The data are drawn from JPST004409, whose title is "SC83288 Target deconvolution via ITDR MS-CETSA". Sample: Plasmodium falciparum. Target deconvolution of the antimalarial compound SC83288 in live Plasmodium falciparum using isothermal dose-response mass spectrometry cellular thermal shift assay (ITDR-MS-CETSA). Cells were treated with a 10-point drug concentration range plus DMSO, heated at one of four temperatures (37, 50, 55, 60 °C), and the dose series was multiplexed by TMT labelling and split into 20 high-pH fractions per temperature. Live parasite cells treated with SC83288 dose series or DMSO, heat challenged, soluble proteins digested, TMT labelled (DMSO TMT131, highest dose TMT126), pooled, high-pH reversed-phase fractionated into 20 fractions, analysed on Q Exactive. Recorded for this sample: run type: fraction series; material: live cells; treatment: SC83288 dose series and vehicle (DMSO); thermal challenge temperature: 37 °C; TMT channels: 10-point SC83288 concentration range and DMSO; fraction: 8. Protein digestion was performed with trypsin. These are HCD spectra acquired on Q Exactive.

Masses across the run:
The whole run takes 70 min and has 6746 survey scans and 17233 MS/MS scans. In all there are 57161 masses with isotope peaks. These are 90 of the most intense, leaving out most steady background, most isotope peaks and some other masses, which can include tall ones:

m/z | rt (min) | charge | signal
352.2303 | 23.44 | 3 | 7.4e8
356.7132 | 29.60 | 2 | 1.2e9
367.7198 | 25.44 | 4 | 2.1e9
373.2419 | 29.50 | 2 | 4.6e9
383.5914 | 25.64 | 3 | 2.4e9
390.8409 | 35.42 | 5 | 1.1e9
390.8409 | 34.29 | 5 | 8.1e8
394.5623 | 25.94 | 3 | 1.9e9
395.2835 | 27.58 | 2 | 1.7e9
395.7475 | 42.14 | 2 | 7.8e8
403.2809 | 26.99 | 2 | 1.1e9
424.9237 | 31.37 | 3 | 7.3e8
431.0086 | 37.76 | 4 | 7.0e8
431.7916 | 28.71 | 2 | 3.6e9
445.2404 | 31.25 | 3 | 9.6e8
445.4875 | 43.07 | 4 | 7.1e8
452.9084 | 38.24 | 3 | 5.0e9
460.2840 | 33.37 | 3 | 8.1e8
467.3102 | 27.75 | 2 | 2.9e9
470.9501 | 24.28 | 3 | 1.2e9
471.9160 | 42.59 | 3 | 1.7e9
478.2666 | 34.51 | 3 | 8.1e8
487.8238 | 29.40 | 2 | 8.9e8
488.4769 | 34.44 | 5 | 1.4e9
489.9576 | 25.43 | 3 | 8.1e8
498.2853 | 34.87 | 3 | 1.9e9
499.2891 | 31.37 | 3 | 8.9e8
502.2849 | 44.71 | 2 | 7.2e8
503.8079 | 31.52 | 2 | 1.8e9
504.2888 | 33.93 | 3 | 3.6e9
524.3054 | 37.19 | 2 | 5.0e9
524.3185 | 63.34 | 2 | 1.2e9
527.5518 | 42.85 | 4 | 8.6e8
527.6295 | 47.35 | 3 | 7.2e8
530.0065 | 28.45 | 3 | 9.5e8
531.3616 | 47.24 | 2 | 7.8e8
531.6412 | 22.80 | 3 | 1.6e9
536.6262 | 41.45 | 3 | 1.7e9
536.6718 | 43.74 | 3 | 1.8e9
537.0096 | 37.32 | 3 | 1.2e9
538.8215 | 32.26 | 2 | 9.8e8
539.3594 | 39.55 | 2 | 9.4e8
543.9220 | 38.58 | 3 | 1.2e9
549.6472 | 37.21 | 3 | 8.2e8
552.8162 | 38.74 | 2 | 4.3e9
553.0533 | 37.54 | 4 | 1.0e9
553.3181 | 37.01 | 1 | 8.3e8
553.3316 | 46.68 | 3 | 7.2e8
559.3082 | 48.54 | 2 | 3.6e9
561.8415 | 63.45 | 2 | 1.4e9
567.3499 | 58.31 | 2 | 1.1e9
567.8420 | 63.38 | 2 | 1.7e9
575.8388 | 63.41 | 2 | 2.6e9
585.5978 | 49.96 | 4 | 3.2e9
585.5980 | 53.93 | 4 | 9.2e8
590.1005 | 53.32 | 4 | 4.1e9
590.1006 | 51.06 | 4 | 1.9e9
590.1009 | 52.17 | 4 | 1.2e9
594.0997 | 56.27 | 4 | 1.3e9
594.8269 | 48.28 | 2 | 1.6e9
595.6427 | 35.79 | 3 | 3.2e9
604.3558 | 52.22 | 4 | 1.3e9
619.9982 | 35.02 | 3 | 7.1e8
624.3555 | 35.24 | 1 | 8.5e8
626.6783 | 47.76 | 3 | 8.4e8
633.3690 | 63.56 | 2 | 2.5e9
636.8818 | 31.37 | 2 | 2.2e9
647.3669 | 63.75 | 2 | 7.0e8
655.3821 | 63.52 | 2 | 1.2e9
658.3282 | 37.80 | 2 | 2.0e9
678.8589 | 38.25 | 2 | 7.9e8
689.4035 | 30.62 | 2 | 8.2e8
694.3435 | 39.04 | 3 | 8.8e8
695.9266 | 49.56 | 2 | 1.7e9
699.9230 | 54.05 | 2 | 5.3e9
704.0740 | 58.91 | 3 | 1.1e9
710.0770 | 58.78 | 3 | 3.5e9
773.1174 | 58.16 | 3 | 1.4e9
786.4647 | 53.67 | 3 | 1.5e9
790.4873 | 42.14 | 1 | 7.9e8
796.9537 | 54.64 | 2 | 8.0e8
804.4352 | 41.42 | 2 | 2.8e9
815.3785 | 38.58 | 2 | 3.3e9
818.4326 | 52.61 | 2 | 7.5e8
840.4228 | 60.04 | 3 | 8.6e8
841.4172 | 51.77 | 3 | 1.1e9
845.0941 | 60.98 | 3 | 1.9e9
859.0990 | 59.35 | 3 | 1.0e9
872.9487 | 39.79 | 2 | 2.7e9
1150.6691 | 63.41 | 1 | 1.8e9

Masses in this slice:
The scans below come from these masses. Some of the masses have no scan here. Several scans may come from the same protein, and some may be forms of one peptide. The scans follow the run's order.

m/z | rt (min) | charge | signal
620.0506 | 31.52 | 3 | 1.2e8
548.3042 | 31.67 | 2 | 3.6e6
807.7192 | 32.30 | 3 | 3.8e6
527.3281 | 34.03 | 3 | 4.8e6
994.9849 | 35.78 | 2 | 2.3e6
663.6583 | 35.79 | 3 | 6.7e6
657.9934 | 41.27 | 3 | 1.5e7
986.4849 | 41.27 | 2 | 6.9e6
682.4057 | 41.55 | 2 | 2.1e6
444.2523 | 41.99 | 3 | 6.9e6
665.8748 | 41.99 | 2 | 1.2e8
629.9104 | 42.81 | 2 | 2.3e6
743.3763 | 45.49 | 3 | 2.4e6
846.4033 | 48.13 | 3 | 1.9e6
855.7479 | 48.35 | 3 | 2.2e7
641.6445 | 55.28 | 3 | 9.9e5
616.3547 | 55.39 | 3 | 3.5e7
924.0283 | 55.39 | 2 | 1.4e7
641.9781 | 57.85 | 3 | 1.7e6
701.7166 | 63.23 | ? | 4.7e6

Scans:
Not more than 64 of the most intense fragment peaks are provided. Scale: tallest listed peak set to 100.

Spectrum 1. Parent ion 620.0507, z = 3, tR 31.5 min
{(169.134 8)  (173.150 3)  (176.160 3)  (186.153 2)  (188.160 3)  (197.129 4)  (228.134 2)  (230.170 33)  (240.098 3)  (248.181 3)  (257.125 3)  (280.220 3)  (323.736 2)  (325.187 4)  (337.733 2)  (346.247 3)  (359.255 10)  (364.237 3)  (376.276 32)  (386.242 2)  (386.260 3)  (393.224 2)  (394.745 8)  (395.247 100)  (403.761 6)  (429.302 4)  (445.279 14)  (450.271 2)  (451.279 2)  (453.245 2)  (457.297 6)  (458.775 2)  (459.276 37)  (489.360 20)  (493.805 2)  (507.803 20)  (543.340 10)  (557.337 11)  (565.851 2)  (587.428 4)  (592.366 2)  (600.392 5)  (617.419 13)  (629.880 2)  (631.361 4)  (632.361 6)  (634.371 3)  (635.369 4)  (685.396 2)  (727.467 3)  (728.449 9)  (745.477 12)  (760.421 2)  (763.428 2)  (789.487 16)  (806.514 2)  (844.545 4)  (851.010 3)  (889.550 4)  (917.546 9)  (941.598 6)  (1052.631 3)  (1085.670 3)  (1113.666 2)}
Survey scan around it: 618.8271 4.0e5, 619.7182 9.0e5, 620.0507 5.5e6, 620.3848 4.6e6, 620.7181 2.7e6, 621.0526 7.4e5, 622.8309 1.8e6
Fragment annotation: 169.134 (int. PV-CO); 197.129 (int. PV); 228.134 (int. VQ); 230.170 (intact tag); 257.125 (int. QQ); 325.187 (int. QPV); 337.733 (b2^2+); 376.276 (y1); 386.242 (b3-H2O^2+); 395.247 (b3^2+); 450.271 (b4-H2O^2+); 453.245 (int. QPVQ); 459.276 (b4^2+); 489.360 (y2); 507.803 (b5^2+); 557.337 (b6^2+); 587.428 (b1); 600.392 (y3-NH3); 617.419 (y3); 685.396 (b8^2+); 727.467 (y4-H2O); 728.449 (y4-NH3); 745.477 (y4); 789.487 (b3); 844.545 (y5); 889.550 (a4); 917.546 (b4); 941.598 (y6); 1052.631 (y7-NH3); 1085.670 (a6); 1113.666 (b6)
What it could be:
1. [TMT6plex]-K[TMT6plex]SDQPVQQLK[TMT6plex], 99%
From: Pyrroline-5-carboxylate reductase, putative (PF3D7_1357900, Q8IDC6)

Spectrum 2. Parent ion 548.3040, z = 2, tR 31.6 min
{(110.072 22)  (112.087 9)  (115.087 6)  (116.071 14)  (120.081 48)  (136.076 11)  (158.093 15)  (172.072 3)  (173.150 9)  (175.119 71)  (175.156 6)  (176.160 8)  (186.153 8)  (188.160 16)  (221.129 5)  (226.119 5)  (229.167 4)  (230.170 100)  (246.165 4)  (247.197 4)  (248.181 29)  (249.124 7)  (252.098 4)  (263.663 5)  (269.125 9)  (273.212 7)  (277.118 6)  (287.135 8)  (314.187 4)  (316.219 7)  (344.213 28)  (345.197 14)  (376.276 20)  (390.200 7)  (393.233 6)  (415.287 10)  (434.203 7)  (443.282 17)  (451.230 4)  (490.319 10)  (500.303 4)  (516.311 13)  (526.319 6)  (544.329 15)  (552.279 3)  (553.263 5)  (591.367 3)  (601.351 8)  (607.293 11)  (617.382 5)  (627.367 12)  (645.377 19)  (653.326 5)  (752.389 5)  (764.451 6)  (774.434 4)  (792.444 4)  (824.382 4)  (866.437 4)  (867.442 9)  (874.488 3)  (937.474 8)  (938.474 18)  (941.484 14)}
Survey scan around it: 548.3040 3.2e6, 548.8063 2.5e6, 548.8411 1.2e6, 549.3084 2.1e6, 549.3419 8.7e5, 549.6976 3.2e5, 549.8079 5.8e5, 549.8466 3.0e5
Fragment annotation: 112.087 (immonium R-NH3); 120.081 (immonium F); 158.093 (y1-NH3); 175.119 (y1); 230.170 (intact tag); 287.135 (y2-NH3); 316.219 (a1); 344.213 (b1); 415.287 (a2); 434.203 (y3-NH3); 443.282 (b2); 451.230 (y3); 526.319 (b3-H2O); 544.329 (b3); 552.279 (y4); 617.382 (a4); 627.367 (b4-H2O); 645.377 (b4); 653.326 (y5); 752.389 (y6); 764.451 (a5); 774.434 (b5-H2O); 792.444 (b5)
What it could be:
1. [TMT6plex]-NVTTFER, 99%
From: SPRY domain, putative (PF3D7_0826300, Q8IB96)

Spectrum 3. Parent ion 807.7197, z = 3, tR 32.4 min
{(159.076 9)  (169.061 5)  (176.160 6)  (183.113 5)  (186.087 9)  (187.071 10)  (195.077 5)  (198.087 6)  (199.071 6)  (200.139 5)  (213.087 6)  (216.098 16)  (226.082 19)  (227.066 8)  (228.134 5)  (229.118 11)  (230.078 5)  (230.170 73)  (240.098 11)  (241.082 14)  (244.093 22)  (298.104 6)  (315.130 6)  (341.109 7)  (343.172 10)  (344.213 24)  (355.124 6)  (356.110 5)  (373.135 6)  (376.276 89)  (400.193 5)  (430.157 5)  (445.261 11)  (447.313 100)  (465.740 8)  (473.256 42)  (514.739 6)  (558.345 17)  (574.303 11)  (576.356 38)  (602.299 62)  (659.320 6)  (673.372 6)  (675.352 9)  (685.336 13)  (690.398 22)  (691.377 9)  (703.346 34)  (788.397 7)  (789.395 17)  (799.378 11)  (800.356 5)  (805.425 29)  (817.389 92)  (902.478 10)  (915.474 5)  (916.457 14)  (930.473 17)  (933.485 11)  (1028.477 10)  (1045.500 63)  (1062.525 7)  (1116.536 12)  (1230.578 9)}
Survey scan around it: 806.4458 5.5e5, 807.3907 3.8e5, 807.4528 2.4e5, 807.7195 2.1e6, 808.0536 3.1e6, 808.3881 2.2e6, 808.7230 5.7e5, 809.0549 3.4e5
Fragment annotation: 159.076 (int. DA-CO); 186.087 (int. AN); 187.071 (int. DA); 198.087 (int. TN-H2O); 200.139 (int. NL-CO); 216.098 (int. TN); 226.082 (int. NE-H2O); 228.134 (int. NL); 229.118 (int. LD); 230.078 (int. N[Deamidated]N); 230.170 (intact tag); 244.093 (int. NE); 315.130 (int. ANE); 344.213 (b1); 355.124 (int. NEE-H2O); 373.135 (int. NEE); 376.276 (y1); 430.157 (int. DANE); 445.261 (a2); 447.313 (y2); 473.256 (b2); 558.345 (y3-H2O); 574.303 (a3); 576.356 (y3); 602.299 (b3); 673.372 (y4-NH3); 675.352 (a4); 685.336 (b4-H2O); 690.398 (y4); 703.346 (b4); 788.397 (y5-NH3); 789.395 (a5); 799.378 (b5-H2O); 800.356 (b5-NH3); 805.425 (y5); 817.389 (b5); 902.478 (a6); 915.474 (y6-H2O); 916.457 (y6-NH3); 930.473 (b6); 933.485 (y6); 1028.477 (b7-NH3); 1045.500 (b7); 1062.525 (y7); 1116.536 (b8); 1230.578 (b9)
What it could be:
1. [TMT6plex]-NEETNLDANEEQN[Deamidated]NEAK[TMT6plex], 70%
2. [TMT6plex]-NEETNLDANEEQNN[Deamidated]EAK[TMT6plex], 25%
Same sequence; the site is what is uncertain.
From: CG4 (cg4, O15797)

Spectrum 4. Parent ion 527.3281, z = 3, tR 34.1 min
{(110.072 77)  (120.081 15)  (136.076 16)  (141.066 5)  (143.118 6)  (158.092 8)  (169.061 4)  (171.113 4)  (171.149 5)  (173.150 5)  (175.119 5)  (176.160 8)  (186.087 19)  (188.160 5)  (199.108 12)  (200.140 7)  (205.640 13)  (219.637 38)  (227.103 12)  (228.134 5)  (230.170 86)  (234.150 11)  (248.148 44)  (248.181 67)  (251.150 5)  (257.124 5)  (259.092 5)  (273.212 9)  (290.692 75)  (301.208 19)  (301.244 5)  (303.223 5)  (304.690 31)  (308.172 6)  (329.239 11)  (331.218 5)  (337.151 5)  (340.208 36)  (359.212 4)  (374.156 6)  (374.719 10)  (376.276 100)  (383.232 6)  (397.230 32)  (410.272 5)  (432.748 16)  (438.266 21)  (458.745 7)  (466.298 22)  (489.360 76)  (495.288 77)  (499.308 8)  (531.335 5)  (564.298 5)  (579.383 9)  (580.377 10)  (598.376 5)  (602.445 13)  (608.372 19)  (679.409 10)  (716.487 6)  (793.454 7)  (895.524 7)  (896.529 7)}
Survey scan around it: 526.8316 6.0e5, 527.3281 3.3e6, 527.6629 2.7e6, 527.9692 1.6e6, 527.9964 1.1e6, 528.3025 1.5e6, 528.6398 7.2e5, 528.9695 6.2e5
Fragment annotation: 110.072 (immonium H); 143.118 (int. GI-CO); 158.092 (int. AN-CO); 171.113 (int. GI); 186.087 (int. AN); 200.140 (int. NI-CO); 219.637 (b2^2+); 228.134 (int. NI); 230.170 (intact tag); 248.148 (b3^2+); 257.124 (int. ANA); 273.212 (a1); 301.208 (b1); 304.690 (b4^2+); 308.172 (int. HGI); 340.208 (b5^2+); 376.276 (y1); 397.230 (b6^2+); 410.272 (a2); 432.748 (b7^2+); 438.266 (b2); 489.360 (y2); 495.288 (b3); 580.377 (a4); 602.445 (y3); 608.372 (b4); 679.409 (b5); 716.487 (y4); 793.454 (b6)
What it could be:
1. [TMT6plex]-AHGIANANIIK[TMT6plex], 99%
From: Pyrroline-5-carboxylate reductase, putative (PF3D7_1357900, Q8IDC6)

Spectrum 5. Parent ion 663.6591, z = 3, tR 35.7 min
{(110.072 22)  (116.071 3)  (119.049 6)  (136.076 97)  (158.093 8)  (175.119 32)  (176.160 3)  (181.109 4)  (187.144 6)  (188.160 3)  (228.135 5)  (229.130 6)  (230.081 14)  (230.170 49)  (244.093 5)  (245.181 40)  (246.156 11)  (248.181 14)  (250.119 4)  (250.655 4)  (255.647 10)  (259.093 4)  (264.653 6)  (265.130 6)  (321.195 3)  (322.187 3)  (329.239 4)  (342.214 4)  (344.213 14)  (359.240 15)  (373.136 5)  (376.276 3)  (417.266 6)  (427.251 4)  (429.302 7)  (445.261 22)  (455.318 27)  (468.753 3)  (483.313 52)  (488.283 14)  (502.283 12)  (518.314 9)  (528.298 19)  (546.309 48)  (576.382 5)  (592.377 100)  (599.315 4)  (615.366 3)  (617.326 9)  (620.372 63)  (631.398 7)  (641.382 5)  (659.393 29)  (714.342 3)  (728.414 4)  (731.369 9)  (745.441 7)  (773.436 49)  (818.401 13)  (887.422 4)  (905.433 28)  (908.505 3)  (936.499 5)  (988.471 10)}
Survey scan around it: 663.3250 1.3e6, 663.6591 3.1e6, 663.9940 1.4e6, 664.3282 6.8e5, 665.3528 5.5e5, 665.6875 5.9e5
Fragment annotation: 136.076 (immonium Y); 158.093 (y1-NH3); 175.119 (y1); 228.135 (int. LN); 229.130 (y2-NH3); 230.170 (intact tag); 244.093 (int. NE); 246.156 (y2); 259.093 (int. EE); 342.214 (y3-NH3); 344.213 (b1); 359.240 (y3); 373.136 (int. NEE); 417.266 (a2); 427.251 (b2-H2O); 445.261 (b2); 488.283 (y4); 518.314 (a3); 528.298 (b3-H2O); 546.309 (b3); 599.315 (y5-H2O); 617.326 (y5); 631.398 (a4); 641.382 (b4-H2O); 659.393 (b4); 714.342 (y6-NH3); 731.369 (y6); 745.441 (a5); 773.436 (b5); 818.401 (y7); 887.422 (y8-H2O); 905.433 (y8); 908.505 (a6); 936.499 (b6); 988.471 (y9-CH4SO)
What it could be:
1. [TMT6plex]-NTTLNYM[Oxidation]SSNEELAR with an M+1 precursor, 99%
From: Pyrroline-5-carboxylate reductase, putative (PF3D7_1357900, Q8IDC6)

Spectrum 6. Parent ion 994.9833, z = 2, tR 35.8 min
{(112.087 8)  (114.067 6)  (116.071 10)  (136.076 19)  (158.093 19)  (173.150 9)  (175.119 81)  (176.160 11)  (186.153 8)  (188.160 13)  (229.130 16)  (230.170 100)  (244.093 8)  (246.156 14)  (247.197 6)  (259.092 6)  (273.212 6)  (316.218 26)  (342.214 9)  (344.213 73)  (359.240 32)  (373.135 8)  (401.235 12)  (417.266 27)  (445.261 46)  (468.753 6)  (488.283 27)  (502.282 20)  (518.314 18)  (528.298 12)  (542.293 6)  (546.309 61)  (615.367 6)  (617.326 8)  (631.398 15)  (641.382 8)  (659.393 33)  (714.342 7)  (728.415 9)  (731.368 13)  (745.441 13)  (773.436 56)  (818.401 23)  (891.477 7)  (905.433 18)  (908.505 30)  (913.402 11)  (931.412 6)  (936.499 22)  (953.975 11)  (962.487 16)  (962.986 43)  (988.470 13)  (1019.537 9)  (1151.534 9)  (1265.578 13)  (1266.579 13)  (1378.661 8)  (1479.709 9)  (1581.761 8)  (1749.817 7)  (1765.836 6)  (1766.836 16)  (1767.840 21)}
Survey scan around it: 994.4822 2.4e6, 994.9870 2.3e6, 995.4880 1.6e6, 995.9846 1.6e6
Fragment annotation: 112.087 (immonium R-NH3); 136.076 (immonium Y); 158.093 (y1-NH3); 175.119 (y1); 229.130 (y2-NH3); 230.170 (intact tag); 244.093 (int. NE); 246.156 (y2); 259.092 (int. EE); 316.218 (a1); 342.214 (y3-NH3); 344.213 (b1); 359.240 (y3); 373.135 (int. NEE); 417.266 (a2); 445.261 (b2); 488.283 (y4); 518.314 (a3); 528.298 (b3-H2O); 546.309 (b3); 617.326 (y5); 631.398 (a4); 641.382 (b4-H2O); 659.393 (b4); 714.342 (y6-NH3); 731.368 (y6); 745.441 (a5); 773.436 (b5); 818.401 (y7); 905.433 (y8); 908.505 (a6); 936.499 (b6); 962.487 (parent-CH4SO^2+); 962.986 (parent-CH4SO^2+ isotope); 988.470 (y9-CH4SO); 1019.537 (b7-CH4SO); 1151.534 (y10-CH4SO); 1265.578 (y11-CH4SO); 1266.579 (y11-CH4SO isotope); 1378.661 (y12-CH4SO); 1479.709 (y13-CH4SO)
What it could be:
1. [TMT6plex]-NTTLNYM[Oxidation]SSNEELAR with an M+1 precursor, 99%
From: Pyrroline-5-carboxylate reductase, putative (PF3D7_1357900, Q8IDC6)

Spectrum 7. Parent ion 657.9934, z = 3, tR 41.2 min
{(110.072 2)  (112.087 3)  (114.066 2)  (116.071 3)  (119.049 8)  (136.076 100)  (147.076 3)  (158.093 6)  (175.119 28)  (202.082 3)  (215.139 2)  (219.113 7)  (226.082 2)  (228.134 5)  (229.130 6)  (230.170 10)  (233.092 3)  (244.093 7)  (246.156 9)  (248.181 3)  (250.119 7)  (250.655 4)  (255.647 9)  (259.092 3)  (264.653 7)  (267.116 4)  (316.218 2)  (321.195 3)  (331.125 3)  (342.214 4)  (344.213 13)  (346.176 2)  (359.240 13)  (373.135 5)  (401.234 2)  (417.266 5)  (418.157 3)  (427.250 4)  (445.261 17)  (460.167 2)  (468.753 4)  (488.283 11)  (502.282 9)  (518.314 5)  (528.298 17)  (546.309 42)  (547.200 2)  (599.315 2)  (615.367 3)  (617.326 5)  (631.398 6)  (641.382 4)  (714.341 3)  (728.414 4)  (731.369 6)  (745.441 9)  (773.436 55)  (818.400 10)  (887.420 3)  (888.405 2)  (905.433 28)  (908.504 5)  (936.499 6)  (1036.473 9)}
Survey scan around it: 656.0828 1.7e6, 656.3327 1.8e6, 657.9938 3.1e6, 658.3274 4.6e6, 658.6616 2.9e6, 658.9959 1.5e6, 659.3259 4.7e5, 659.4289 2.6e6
Fragment annotation: 112.087 (immonium R-NH3); 136.076 (immonium Y); 158.093 (y1-NH3); 175.119 (y1); 202.082 (int. SN); 215.139 (int. TL); 226.082 (int. NE-H2O); 228.134 (int. LN); 229.130 (y2-NH3); 230.170 (intact tag); 244.093 (int. NE); 246.156 (y2); 259.092 (int. EE); 316.218 (a1); 331.125 (int. SNE); 342.214 (y3-NH3); 344.213 (b1); 359.240 (y3); 373.135 (int. NEE); 417.266 (a2); 418.157 (int. SSNE); 427.250 (b2-H2O); 445.261 (b2); 460.167 (int. SNEE); 488.283 (y4); 518.314 (a3); 528.298 (b3-H2O); 546.309 (b3); 599.315 (y5-H2O); 617.326 (y5); 641.382 (b4-H2O); 714.341 (y6-NH3); 731.369 (y6); 745.441 (a5); 773.436 (b5); 818.400 (y7); 887.420 (y8-H2O); 888.405 (y8-NH3); 905.433 (y8); 908.504 (a6); 936.499 (b6); 1036.473 (y9)
What it could be:
1. [TMT6plex]-NTTLNYMSSNEELAR, 99%
From: Pyrroline-5-carboxylate reductase, putative (PF3D7_1357900, Q8IDC6)

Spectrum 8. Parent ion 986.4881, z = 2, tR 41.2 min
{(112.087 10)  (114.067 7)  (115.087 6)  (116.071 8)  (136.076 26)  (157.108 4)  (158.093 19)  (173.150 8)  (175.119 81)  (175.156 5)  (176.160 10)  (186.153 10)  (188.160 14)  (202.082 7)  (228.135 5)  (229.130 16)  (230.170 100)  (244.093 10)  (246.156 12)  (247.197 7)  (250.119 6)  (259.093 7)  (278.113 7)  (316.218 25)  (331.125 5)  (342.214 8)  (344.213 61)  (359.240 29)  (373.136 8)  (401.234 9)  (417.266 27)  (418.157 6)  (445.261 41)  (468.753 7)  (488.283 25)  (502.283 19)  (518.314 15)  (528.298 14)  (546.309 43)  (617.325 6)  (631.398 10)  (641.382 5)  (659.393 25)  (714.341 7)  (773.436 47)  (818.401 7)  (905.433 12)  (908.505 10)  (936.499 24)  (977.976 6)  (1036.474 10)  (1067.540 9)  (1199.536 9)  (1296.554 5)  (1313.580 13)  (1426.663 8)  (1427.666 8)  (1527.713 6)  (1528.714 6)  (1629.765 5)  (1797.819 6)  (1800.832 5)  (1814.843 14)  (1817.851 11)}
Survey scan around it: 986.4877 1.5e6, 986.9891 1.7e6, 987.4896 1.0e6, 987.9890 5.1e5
Same neutral mass as scan 7, in a different charge state and at about the same time. Shared peaks include that scan's y1, y2, y3, y4, y5, y7, y8 and y9.
Fragment annotation: 112.087 (immonium R-NH3); 136.076 (immonium Y); 157.108 (y1-H2O); 158.093 (y1-NH3); 175.119 (y1); 202.082 (int. SN); 228.135 (int. LN); 229.130 (y2-NH3); 230.170 (intact tag); 244.093 (int. NE); 246.156 (y2); 250.119 (int. NY-CO); 259.093 (int. EE); 278.113 (int. NY); 316.218 (a1); 331.125 (int. SNE); 342.214 (y3-NH3); 344.213 (b1); 359.240 (y3); 373.136 (int. NEE); 417.266 (a2); 418.157 (int. SSNE); 445.261 (b2); 488.283 (y4); 518.314 (a3); 528.298 (b3-H2O); 546.309 (b3); 617.325 (y5); 631.398 (a4); 641.382 (b4-H2O); 659.393 (b4); 714.341 (y6-NH3); 773.436 (b5); 818.401 (y7); 905.433 (y8); 908.505 (a6); 936.499 (b6); 977.976 (parent-NH3^2+); 1036.474 (y9); 1067.540 (b7); 1199.536 (y10); 1296.554 (y11-NH3); 1313.580 (y11); 1426.663 (y12); 1427.666 (y12 isotope); 1527.713 (y13); 1528.714 (y13 isotope)
What it could be:
1. [TMT6plex]-NTTLNYMSSNEELAR, 99%
From: Pyrroline-5-carboxylate reductase, putative (PF3D7_1357900, Q8IDC6)

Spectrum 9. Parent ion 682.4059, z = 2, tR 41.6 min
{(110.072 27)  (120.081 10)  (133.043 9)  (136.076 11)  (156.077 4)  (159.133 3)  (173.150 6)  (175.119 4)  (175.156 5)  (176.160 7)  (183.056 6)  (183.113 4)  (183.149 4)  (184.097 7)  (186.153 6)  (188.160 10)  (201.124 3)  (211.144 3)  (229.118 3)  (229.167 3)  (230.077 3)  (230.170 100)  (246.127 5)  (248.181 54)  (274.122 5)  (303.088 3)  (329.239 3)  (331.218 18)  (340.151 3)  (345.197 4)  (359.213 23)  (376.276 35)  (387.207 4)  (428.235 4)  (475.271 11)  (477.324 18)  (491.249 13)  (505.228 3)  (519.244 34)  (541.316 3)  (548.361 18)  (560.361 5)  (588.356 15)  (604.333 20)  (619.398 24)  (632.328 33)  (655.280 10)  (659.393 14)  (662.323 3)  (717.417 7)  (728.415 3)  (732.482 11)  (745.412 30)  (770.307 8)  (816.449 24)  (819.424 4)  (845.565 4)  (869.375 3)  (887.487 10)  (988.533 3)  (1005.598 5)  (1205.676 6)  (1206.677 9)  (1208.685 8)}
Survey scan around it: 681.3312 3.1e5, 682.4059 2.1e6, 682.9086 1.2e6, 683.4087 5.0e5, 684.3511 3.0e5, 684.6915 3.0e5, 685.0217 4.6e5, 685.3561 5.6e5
Fragment annotation: 133.043 (immonium C(cam)); 230.170 (intact tag); 246.127 (int. C[Carbamidomethyl]L-CO); 274.122 (int. C[Carbamidomethyl]L); 331.218 (a1); 359.213 (b1); 376.276 (y1); 387.207 (int. C[Carbamidomethyl]LL); 477.324 (y2); 491.249 (a2); 519.244 (b2); 548.361 (y3); 604.333 (a3); 619.398 (y4); 632.328 (b3); 717.417 (a4); 732.482 (y5); 745.412 (b4); 816.449 (b5); 845.565 (y6); 887.487 (b6); 988.533 (b7); 1005.598 (y7)
What it could be:
1. [TMT6plex]-EC[Carbamidomethyl]LLAATK[TMT6plex], 99%
From: CG4 (cg4, O15797)

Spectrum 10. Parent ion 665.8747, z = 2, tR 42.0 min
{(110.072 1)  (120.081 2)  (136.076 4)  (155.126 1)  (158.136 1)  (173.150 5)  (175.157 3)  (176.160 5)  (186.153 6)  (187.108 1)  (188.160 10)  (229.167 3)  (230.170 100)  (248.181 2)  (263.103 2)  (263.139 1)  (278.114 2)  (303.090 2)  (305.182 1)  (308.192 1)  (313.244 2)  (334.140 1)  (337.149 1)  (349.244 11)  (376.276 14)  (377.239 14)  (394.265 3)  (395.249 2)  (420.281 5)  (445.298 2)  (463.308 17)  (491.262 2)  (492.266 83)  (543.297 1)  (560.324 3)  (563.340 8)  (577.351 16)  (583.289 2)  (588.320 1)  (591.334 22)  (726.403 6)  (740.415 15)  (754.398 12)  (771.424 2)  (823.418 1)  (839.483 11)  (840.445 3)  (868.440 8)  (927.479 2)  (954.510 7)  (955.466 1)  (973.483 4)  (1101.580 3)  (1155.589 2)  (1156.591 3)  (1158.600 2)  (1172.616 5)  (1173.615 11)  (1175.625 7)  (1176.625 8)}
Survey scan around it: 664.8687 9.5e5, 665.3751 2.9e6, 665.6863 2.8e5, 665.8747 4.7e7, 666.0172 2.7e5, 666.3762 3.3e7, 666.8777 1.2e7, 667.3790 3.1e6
Fragment annotation: 120.081 (immonium F); 136.076 (immonium Y); 230.170 (intact tag); 263.139 (int. VY); 278.114 (int. YN); 349.244 (a1); 376.276 (y1); 377.239 (b1); 445.298 (y2-H2O); 463.308 (y2); 492.266 (b2); 560.324 (y3-NH3); 563.340 (a3); 577.351 (y3); 591.334 (b3); 726.403 (a4); 740.415 (y4); 754.398 (b4); 839.483 (y5); 840.445 (a5); 868.440 (b5); 927.479 (a6); 954.510 (y6); 955.466 (b6)
What it could be:
1. [TMT6plex]-FDVYNSK[TMT6plex], 99%
From: CG4 (cg4, O15797)

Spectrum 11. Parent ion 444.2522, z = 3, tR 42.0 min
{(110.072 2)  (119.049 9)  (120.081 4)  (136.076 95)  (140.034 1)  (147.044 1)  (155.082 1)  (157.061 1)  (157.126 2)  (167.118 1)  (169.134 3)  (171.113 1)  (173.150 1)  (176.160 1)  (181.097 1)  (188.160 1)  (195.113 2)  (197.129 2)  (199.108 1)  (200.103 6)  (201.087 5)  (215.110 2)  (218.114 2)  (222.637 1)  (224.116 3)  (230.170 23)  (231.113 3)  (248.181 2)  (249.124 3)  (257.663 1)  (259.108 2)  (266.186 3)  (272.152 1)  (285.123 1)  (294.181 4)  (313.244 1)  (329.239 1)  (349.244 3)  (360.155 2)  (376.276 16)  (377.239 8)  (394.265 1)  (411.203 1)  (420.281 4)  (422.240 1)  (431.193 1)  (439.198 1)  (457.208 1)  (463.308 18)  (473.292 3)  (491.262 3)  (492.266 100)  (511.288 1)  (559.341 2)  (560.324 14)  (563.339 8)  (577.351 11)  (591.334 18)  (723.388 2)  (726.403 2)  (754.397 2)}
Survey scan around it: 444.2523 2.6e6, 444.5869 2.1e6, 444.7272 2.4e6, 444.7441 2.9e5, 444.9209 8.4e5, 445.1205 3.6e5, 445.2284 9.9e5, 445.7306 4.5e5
The same neutral mass as scan 10, in a different charge state and at about the same time. Recurring here: that scan's b1, b2, b3, b4, y1, y2 and y3.
Fragment annotation: 120.081 (immonium F); 136.076 (immonium Y); 230.170 (intact tag); 349.244 (a1); 376.276 (y1); 377.239 (b1); 463.308 (y2); 492.266 (b2); 559.341 (y3-H2O); 560.324 (y3-NH3); 563.339 (a3); 577.351 (y3); 591.334 (b3); 723.388 (y4-NH3); 726.403 (a4); 754.397 (b4)
What it could be:
1. [TMT6plex]-FDVYNSK[TMT6plex], 98%
From: CG4 (cg4, O15797)

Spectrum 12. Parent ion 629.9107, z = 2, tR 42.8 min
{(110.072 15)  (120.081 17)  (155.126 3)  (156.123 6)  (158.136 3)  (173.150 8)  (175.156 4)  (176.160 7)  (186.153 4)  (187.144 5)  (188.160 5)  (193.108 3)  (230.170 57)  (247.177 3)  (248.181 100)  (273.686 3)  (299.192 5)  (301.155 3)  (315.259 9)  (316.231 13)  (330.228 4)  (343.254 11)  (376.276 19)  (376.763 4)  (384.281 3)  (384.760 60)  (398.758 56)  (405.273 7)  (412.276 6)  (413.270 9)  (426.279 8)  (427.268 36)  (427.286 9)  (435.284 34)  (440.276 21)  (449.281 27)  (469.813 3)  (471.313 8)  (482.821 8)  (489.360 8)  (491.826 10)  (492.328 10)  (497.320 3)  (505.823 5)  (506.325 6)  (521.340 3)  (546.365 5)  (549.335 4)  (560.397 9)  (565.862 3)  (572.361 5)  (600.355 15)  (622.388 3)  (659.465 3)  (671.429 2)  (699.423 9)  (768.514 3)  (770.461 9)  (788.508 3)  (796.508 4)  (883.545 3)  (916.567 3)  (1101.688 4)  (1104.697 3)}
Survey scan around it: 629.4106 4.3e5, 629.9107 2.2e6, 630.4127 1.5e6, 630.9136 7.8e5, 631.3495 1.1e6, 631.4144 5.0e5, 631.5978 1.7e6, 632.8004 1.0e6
Fragment annotation: 230.170 (intact tag); 315.259 (a1); 343.254 (b1); 376.276 (y1); 471.313 (b2); 489.360 (y2); 560.397 (y3); 572.361 (a3); 600.355 (b3); 659.465 (y4); 671.429 (a4); 699.423 (b4); 770.461 (b5); 788.508 (y5); 883.545 (b6); 916.567 (y6)
What it could be:
1. [TMT6plex]-LQEVAIK[TMT6plex], 98%
From: CG4 (cg4, O15797)

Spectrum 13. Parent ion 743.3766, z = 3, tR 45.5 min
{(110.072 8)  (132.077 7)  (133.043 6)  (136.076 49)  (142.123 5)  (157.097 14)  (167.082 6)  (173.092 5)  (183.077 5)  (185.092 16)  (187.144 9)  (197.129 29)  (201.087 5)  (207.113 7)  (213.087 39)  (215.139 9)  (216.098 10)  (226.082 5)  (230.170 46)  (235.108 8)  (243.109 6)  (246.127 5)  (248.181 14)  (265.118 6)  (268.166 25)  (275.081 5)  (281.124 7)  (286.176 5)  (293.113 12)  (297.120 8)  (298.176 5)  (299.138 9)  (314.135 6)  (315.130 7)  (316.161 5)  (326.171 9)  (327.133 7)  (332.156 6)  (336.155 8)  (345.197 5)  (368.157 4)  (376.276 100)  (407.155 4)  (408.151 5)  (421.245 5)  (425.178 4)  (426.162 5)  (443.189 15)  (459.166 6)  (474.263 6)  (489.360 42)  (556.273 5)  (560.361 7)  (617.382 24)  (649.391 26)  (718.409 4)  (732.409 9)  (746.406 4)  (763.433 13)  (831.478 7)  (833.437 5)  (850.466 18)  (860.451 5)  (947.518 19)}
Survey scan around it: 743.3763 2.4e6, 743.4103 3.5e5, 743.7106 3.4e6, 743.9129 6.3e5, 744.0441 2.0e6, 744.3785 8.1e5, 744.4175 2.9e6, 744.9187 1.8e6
Fragment annotation: 133.043 (immonium C(cam)); 136.076 (immonium Y); 157.097 (int. PS-CO); 167.082 (int. PS-H2O); 173.092 (int. TA); 185.092 (int. PS); 187.144 (a2); 197.129 (b2-H2O); 207.113 (int. AY-CO); 213.087 (int. PD); 215.139 (b2); 216.098 (int. NT); 230.170 (intact tag); 235.108 (int. AY); 265.118 (int. YE-CO); 268.166 (b3-H2O); 275.081 (int. NC[Carbamidomethyl]); 286.176 (b3); 293.113 (int. YE); 298.176 (int. LPS); 299.138 (int. YY-CO); 314.135 (int. TPD); 326.171 (int. PDL); 327.133 (int. YY); 336.155 (int. TAY); 376.276 (y1); 407.155 (int. YEN); 459.166 (int. PSNC[Carbamidomethyl]); 474.263 (y6^2+); 489.360 (y2); 649.391 (y3); 746.406 (y4-NH3); 763.433 (y4); 833.437 (y5-NH3); 850.466 (y5); 947.518 (y6)
What it could be:
1. LTAYYENTPDLPSNC[Carbamidomethyl]IK[TMT6plex], 99%
From: CG4 (cg4, O15797)

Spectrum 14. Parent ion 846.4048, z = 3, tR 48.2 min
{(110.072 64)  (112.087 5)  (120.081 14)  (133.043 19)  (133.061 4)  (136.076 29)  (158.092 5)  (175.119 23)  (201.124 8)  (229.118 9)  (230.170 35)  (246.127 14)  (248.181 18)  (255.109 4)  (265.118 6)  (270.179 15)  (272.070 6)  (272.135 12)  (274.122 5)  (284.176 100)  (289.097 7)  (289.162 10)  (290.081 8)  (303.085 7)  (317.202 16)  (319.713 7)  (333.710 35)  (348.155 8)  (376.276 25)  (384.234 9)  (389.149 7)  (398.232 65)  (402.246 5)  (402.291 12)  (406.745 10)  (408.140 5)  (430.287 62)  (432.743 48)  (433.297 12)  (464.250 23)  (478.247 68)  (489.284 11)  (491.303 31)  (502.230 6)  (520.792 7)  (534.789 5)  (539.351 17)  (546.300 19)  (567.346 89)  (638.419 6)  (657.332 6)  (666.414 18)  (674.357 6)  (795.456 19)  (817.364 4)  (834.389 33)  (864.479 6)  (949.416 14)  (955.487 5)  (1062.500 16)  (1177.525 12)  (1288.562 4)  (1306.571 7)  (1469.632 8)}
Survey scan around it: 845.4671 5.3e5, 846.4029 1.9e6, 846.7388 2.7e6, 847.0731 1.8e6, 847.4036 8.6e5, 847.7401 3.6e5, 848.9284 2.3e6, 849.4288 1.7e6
Fragment annotation: 110.072 (immonium H); 112.087 (immonium R-NH3); 133.043 (immonium C(cam)); 136.076 (immonium Y); 158.092 (y1-NH3); 175.119 (y1); 201.124 (int. SI); 229.118 (int. VE); 230.170 (intact tag); 246.127 (int. C[Carbamidomethyl]L-CO); 272.070 (int. EC[Carbamidomethyl]-H2O); 272.135 (y2-NH3); 274.122 (int. C[Carbamidomethyl]L); 284.176 (b3^2+); 289.097 (int. C[Carbamidomethyl]Q); 289.162 (y2); 290.081 (int. EC[Carbamidomethyl]); 317.202 (b1); 333.710 (b4^2+); 384.234 (y3-H2O); 389.149 (int. VEC[Carbamidomethyl]); 398.232 (b5^2+); 402.246 (y3); 402.291 (a2); 408.140 (int. YED); 430.287 (b2); 478.247 (b6^2+); 502.230 (int. VEC[Carbamidomethyl]L); 534.789 (b7^2+); 539.351 (a3); 546.300 (y5); 567.346 (b3); 638.419 (a4); 657.332 (y6-NH3); 666.414 (b4); 674.357 (y6); 795.456 (b5); 817.364 (y7-NH3); 834.389 (y7); 949.416 (y8); 955.487 (b6); 1062.500 (y9); 1177.525 (y10); 1288.562 (y11-H2O); 1306.571 (y11); 1469.632 (y12)
What it could be:
1. [TMT6plex]-SIHVEC[Carbamidomethyl]LYEDLDC[Carbamidomethyl]QGSINR, 99%
From: CG4 (cg4, O15797)

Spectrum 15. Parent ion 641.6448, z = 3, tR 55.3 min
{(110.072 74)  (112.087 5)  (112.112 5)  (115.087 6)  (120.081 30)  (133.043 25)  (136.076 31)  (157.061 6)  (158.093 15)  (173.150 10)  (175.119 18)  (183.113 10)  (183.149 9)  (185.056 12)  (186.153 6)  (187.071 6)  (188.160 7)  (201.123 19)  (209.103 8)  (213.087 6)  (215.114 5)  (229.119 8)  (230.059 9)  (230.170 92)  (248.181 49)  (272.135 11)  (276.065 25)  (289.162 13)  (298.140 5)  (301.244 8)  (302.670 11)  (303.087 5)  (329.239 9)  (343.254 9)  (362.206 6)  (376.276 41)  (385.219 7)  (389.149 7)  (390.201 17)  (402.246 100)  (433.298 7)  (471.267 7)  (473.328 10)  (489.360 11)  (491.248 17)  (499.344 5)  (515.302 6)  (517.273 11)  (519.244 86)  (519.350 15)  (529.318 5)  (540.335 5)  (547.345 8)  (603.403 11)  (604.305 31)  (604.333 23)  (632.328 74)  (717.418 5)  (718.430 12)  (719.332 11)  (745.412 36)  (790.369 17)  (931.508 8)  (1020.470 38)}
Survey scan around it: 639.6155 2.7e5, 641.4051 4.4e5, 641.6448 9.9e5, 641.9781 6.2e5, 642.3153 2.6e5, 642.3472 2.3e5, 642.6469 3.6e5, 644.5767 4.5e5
Fragment annotation: 112.087 (immonium R-NH3); 133.043 (immonium C(cam)); 158.093 (y1-NH3); 175.119 (y1); 187.071 (int. AD); 201.123 (int. DI-CO); 215.114 (y2-NH3); 229.119 (int. DI); 230.170 (intact tag); 272.135 (y3-NH3); 276.065 (int. C[Carbamidomethyl]D); 289.162 (y3); 362.206 (a1); 385.219 (y4-NH3); 389.149 (int. LC[Carbamidomethyl]D); 390.201 (b1); 402.246 (y4); 491.248 (a2); 517.273 (y5); 519.244 (b2); 604.305 (y6); 604.333 (a3); 632.328 (b3); 717.418 (a4); 719.332 (y7); 745.412 (b4); 790.369 (y8); 1020.470 (b6)
What it could be:
1. [TMT6plex]-C[Carbamidomethyl]EILC[Carbamidomethyl]DIADSN[Deamidated]LGGR, 99%
From: CG4 (cg4, O15797)

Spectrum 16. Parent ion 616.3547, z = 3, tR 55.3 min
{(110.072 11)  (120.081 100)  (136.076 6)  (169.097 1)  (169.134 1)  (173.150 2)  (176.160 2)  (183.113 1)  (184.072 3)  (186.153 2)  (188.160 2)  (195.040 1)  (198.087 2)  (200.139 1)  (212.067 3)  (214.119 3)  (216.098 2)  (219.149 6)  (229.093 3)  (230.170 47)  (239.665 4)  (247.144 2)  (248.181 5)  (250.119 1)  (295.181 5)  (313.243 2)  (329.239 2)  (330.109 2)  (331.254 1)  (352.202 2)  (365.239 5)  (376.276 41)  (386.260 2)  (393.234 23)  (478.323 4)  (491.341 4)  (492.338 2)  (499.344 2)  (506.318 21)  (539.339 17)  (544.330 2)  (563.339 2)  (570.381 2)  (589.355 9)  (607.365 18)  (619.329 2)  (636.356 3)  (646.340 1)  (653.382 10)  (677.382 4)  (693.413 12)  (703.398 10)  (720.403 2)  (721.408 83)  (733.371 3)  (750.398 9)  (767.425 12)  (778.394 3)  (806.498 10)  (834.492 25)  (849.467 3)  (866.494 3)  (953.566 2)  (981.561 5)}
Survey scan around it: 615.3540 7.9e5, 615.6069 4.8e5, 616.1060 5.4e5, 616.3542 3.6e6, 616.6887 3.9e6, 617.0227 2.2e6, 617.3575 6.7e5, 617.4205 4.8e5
Fragment annotation: 120.081 (immonium F); 136.076 (immonium Y); 198.087 (int. TN-H2O); 214.119 (int. VN); 216.098 (int. TN); 219.149 (int. FV-CO); 229.093 (int. NN); 230.170 (intact tag); 247.144 (int. FV); 365.239 (a1); 376.276 (y1); 393.234 (b1); 478.323 (a2); 506.318 (b2); 539.339 (y2); 589.355 (b3-H2O); 607.365 (b3); 636.356 (y3-NH3); 653.382 (y3); 693.413 (a4); 703.398 (b4-H2O); 721.408 (b4); 750.398 (y4-NH3); 767.425 (y4); 806.498 (a5); 834.492 (b5); 849.467 (y5-NH3); 866.494 (y5); 953.566 (a6); 981.561 (b6)
What it could be:
1. [TMT6plex]-YITNIFVNNYK[TMT6plex], 99%
From: CG4 (cg4, O15797)

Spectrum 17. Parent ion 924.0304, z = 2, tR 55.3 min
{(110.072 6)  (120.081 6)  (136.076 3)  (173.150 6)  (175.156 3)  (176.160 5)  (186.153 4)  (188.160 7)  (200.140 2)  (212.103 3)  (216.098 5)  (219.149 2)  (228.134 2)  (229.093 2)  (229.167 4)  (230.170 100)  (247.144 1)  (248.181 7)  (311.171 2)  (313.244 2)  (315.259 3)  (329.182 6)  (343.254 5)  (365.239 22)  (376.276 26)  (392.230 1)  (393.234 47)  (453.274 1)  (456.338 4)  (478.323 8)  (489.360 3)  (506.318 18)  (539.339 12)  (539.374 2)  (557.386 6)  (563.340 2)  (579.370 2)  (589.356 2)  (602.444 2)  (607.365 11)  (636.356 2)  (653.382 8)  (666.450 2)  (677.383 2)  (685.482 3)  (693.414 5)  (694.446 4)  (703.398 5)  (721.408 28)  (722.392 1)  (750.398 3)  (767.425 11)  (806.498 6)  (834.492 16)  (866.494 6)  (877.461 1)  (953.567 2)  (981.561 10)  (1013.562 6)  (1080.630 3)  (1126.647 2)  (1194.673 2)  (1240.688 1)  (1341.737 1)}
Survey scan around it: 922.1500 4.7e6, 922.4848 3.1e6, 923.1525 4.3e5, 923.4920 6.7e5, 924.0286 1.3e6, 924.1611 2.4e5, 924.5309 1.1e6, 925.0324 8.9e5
The same neutral mass as scan 16, at another charge and at about the same time. Recurring here: that scan's b4, b5, b6, y1, y2, y3, y4 and y5.
Fragment annotation: 120.081 (immonium F); 136.076 (immonium Y); 200.140 (int. NI-CO); 216.098 (int. TN); 219.149 (int. FV-CO); 228.134 (int. NI); 229.093 (int. NN); 230.170 (intact tag); 247.144 (int. FV); 311.171 (int. ITN-H2O); 329.182 (int. ITN); 365.239 (a1); 376.276 (y1); 393.234 (b1); 478.323 (a2); 506.318 (b2); 539.339 (y2); 579.370 (a3); 589.356 (b3-H2O); 607.365 (b3); 636.356 (y3-NH3); 653.382 (y3); 693.414 (a4); 703.398 (b4-H2O); 721.408 (b4); 750.398 (y4-NH3); 767.425 (y4); 806.498 (a5); 834.492 (b5); 866.494 (y5); 953.567 (a6); 981.561 (b6); 1013.562 (y6); 1080.630 (b7); 1126.647 (y7); 1194.673 (b8); 1240.688 (y8); 1341.737 (y9)
What it could be:
1. [TMT6plex]-YITNIFVNNYK[TMT6plex], 99%
From: CG4 (cg4, O15797)

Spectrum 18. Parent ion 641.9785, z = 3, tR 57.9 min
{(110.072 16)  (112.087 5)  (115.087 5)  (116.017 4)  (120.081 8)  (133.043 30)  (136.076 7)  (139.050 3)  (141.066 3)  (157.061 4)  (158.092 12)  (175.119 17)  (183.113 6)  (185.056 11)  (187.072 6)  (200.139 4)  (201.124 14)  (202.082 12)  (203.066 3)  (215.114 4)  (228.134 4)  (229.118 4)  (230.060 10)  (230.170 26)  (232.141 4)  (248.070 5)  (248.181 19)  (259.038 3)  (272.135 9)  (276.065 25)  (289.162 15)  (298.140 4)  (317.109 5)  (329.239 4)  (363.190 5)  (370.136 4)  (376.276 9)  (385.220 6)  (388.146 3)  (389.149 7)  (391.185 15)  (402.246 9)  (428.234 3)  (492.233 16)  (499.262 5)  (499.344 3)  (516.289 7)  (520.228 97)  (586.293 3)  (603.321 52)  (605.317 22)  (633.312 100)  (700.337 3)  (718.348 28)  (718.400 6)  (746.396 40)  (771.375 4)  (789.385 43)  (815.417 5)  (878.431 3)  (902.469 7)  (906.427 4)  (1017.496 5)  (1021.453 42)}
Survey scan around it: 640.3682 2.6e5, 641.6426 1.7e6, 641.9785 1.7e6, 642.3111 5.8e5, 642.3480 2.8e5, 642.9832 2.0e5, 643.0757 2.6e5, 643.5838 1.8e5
Fragment annotation: 112.087 (immonium R-NH3); 133.043 (immonium C(cam)); 158.092 (y1-NH3); 175.119 (y1); 215.114 (y2-NH3); 228.134 (int. LGG); 230.170 (intact tag); 232.141 (y2); 272.135 (y3-NH3); 289.162 (y3); 317.109 (int. DSN); 385.220 (y4-NH3); 388.146 (int. ADSN); 389.149 (int. LC[Carbamidomethyl]D); 402.246 (y4); 499.262 (y5-NH3); 516.289 (y5); 586.293 (y6-NH3); 603.321 (y6); 700.337 (y7-H2O); 718.348 (y7); 771.375 (y8-H2O); 789.385 (y8); 902.469 (y9); 1017.496 (y10)
What it could be:
1. [TMT6plex]-C[Carbamidomethyl]EILC[Carbamidomethyl]DIADSNLGGR with an M+2 precursor, 90%
From: CG4 (cg4, O15797)

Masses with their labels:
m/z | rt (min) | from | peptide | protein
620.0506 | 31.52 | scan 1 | [TMT6plex]-K[TMT6plex]SDQPVQQLK[TMT6plex] | Pyrroline-5-carboxylate reductase, putative (Q8IDC6)
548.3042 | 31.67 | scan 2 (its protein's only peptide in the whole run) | [TMT6plex]-NVTTFER | SPRY domain, putative (Q8IB96) (rests on one peptide)
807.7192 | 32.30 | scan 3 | [TMT6plex]-NEETNLDANEEQN[Deamidated]NEAK[TMT6plex] (site uncertain) | cg4
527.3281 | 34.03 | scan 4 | [TMT6plex]-AHGIANANIIK[TMT6plex] | Pyrroline-5-carboxylate reductase, putative (Q8IDC6)
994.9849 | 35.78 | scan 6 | [TMT6plex]-NTTLNYM[Oxidation]SSNEELAR with an M+1 precursor | Pyrroline-5-carboxylate reductase, putative (Q8IDC6)
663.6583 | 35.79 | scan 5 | [TMT6plex]-NTTLNYM[Oxidation]SSNEELAR with an M+1 precursor | Pyrroline-5-carboxylate reductase, putative (Q8IDC6)
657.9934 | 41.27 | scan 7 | [TMT6plex]-NTTLNYMSSNEELAR | Pyrroline-5-carboxylate reductase, putative (Q8IDC6)
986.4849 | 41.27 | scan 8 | [TMT6plex]-NTTLNYMSSNEELAR | Pyrroline-5-carboxylate reductase, putative (Q8IDC6)
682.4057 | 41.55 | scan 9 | [TMT6plex]-EC[Carbamidomethyl]LLAATK[TMT6plex] | cg4
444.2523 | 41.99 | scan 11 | [TMT6plex]-FDVYNSK[TMT6plex] | cg4
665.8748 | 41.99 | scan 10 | [TMT6plex]-FDVYNSK[TMT6plex] | cg4
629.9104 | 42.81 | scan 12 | [TMT6plex]-LQEVAIK[TMT6plex] | cg4
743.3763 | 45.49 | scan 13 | LTAYYENTPDLPSNC[Carbamidomethyl]IK[TMT6plex] | cg4
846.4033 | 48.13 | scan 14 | [TMT6plex]-SIHVEC[Carbamidomethyl]LYEDLDC[Carbamidomethyl]QGSINR | cg4
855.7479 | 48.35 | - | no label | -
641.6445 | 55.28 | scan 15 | [TMT6plex]-C[Carbamidomethyl]EILC[Carbamidomethyl]DIADSN[Deamidated]LGGR | cg4
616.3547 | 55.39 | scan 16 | [TMT6plex]-YITNIFVNNYK[TMT6plex] | cg4
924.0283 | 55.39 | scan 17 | [TMT6plex]-YITNIFVNNYK[TMT6plex] | cg4
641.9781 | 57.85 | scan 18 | [TMT6plex]-C[Carbamidomethyl]EILC[Carbamidomethyl]DIADSNLGGR with an M+2 precursor | cg4
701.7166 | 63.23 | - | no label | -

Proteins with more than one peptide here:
- Scans 1, 4, 5, 6, 7 and 8: 3 peptides of Pyrroline-5-carboxylate reductase, putative (PF3D7_1357900, Q8IDC6). These scans cover residues 19-29, 42-56 and 210-219 of its 262 residues.
- Scans 3, 9, 10, 11, 12, 13, 14, 15, 16, 17 and 18: 8 peptides of CG4 (cg4, O15797). These scans cover residues 154-161, 219-233, 242-252, 296-302, 314-332, 473-489, 720-726 and 838-854 of its 855 residues.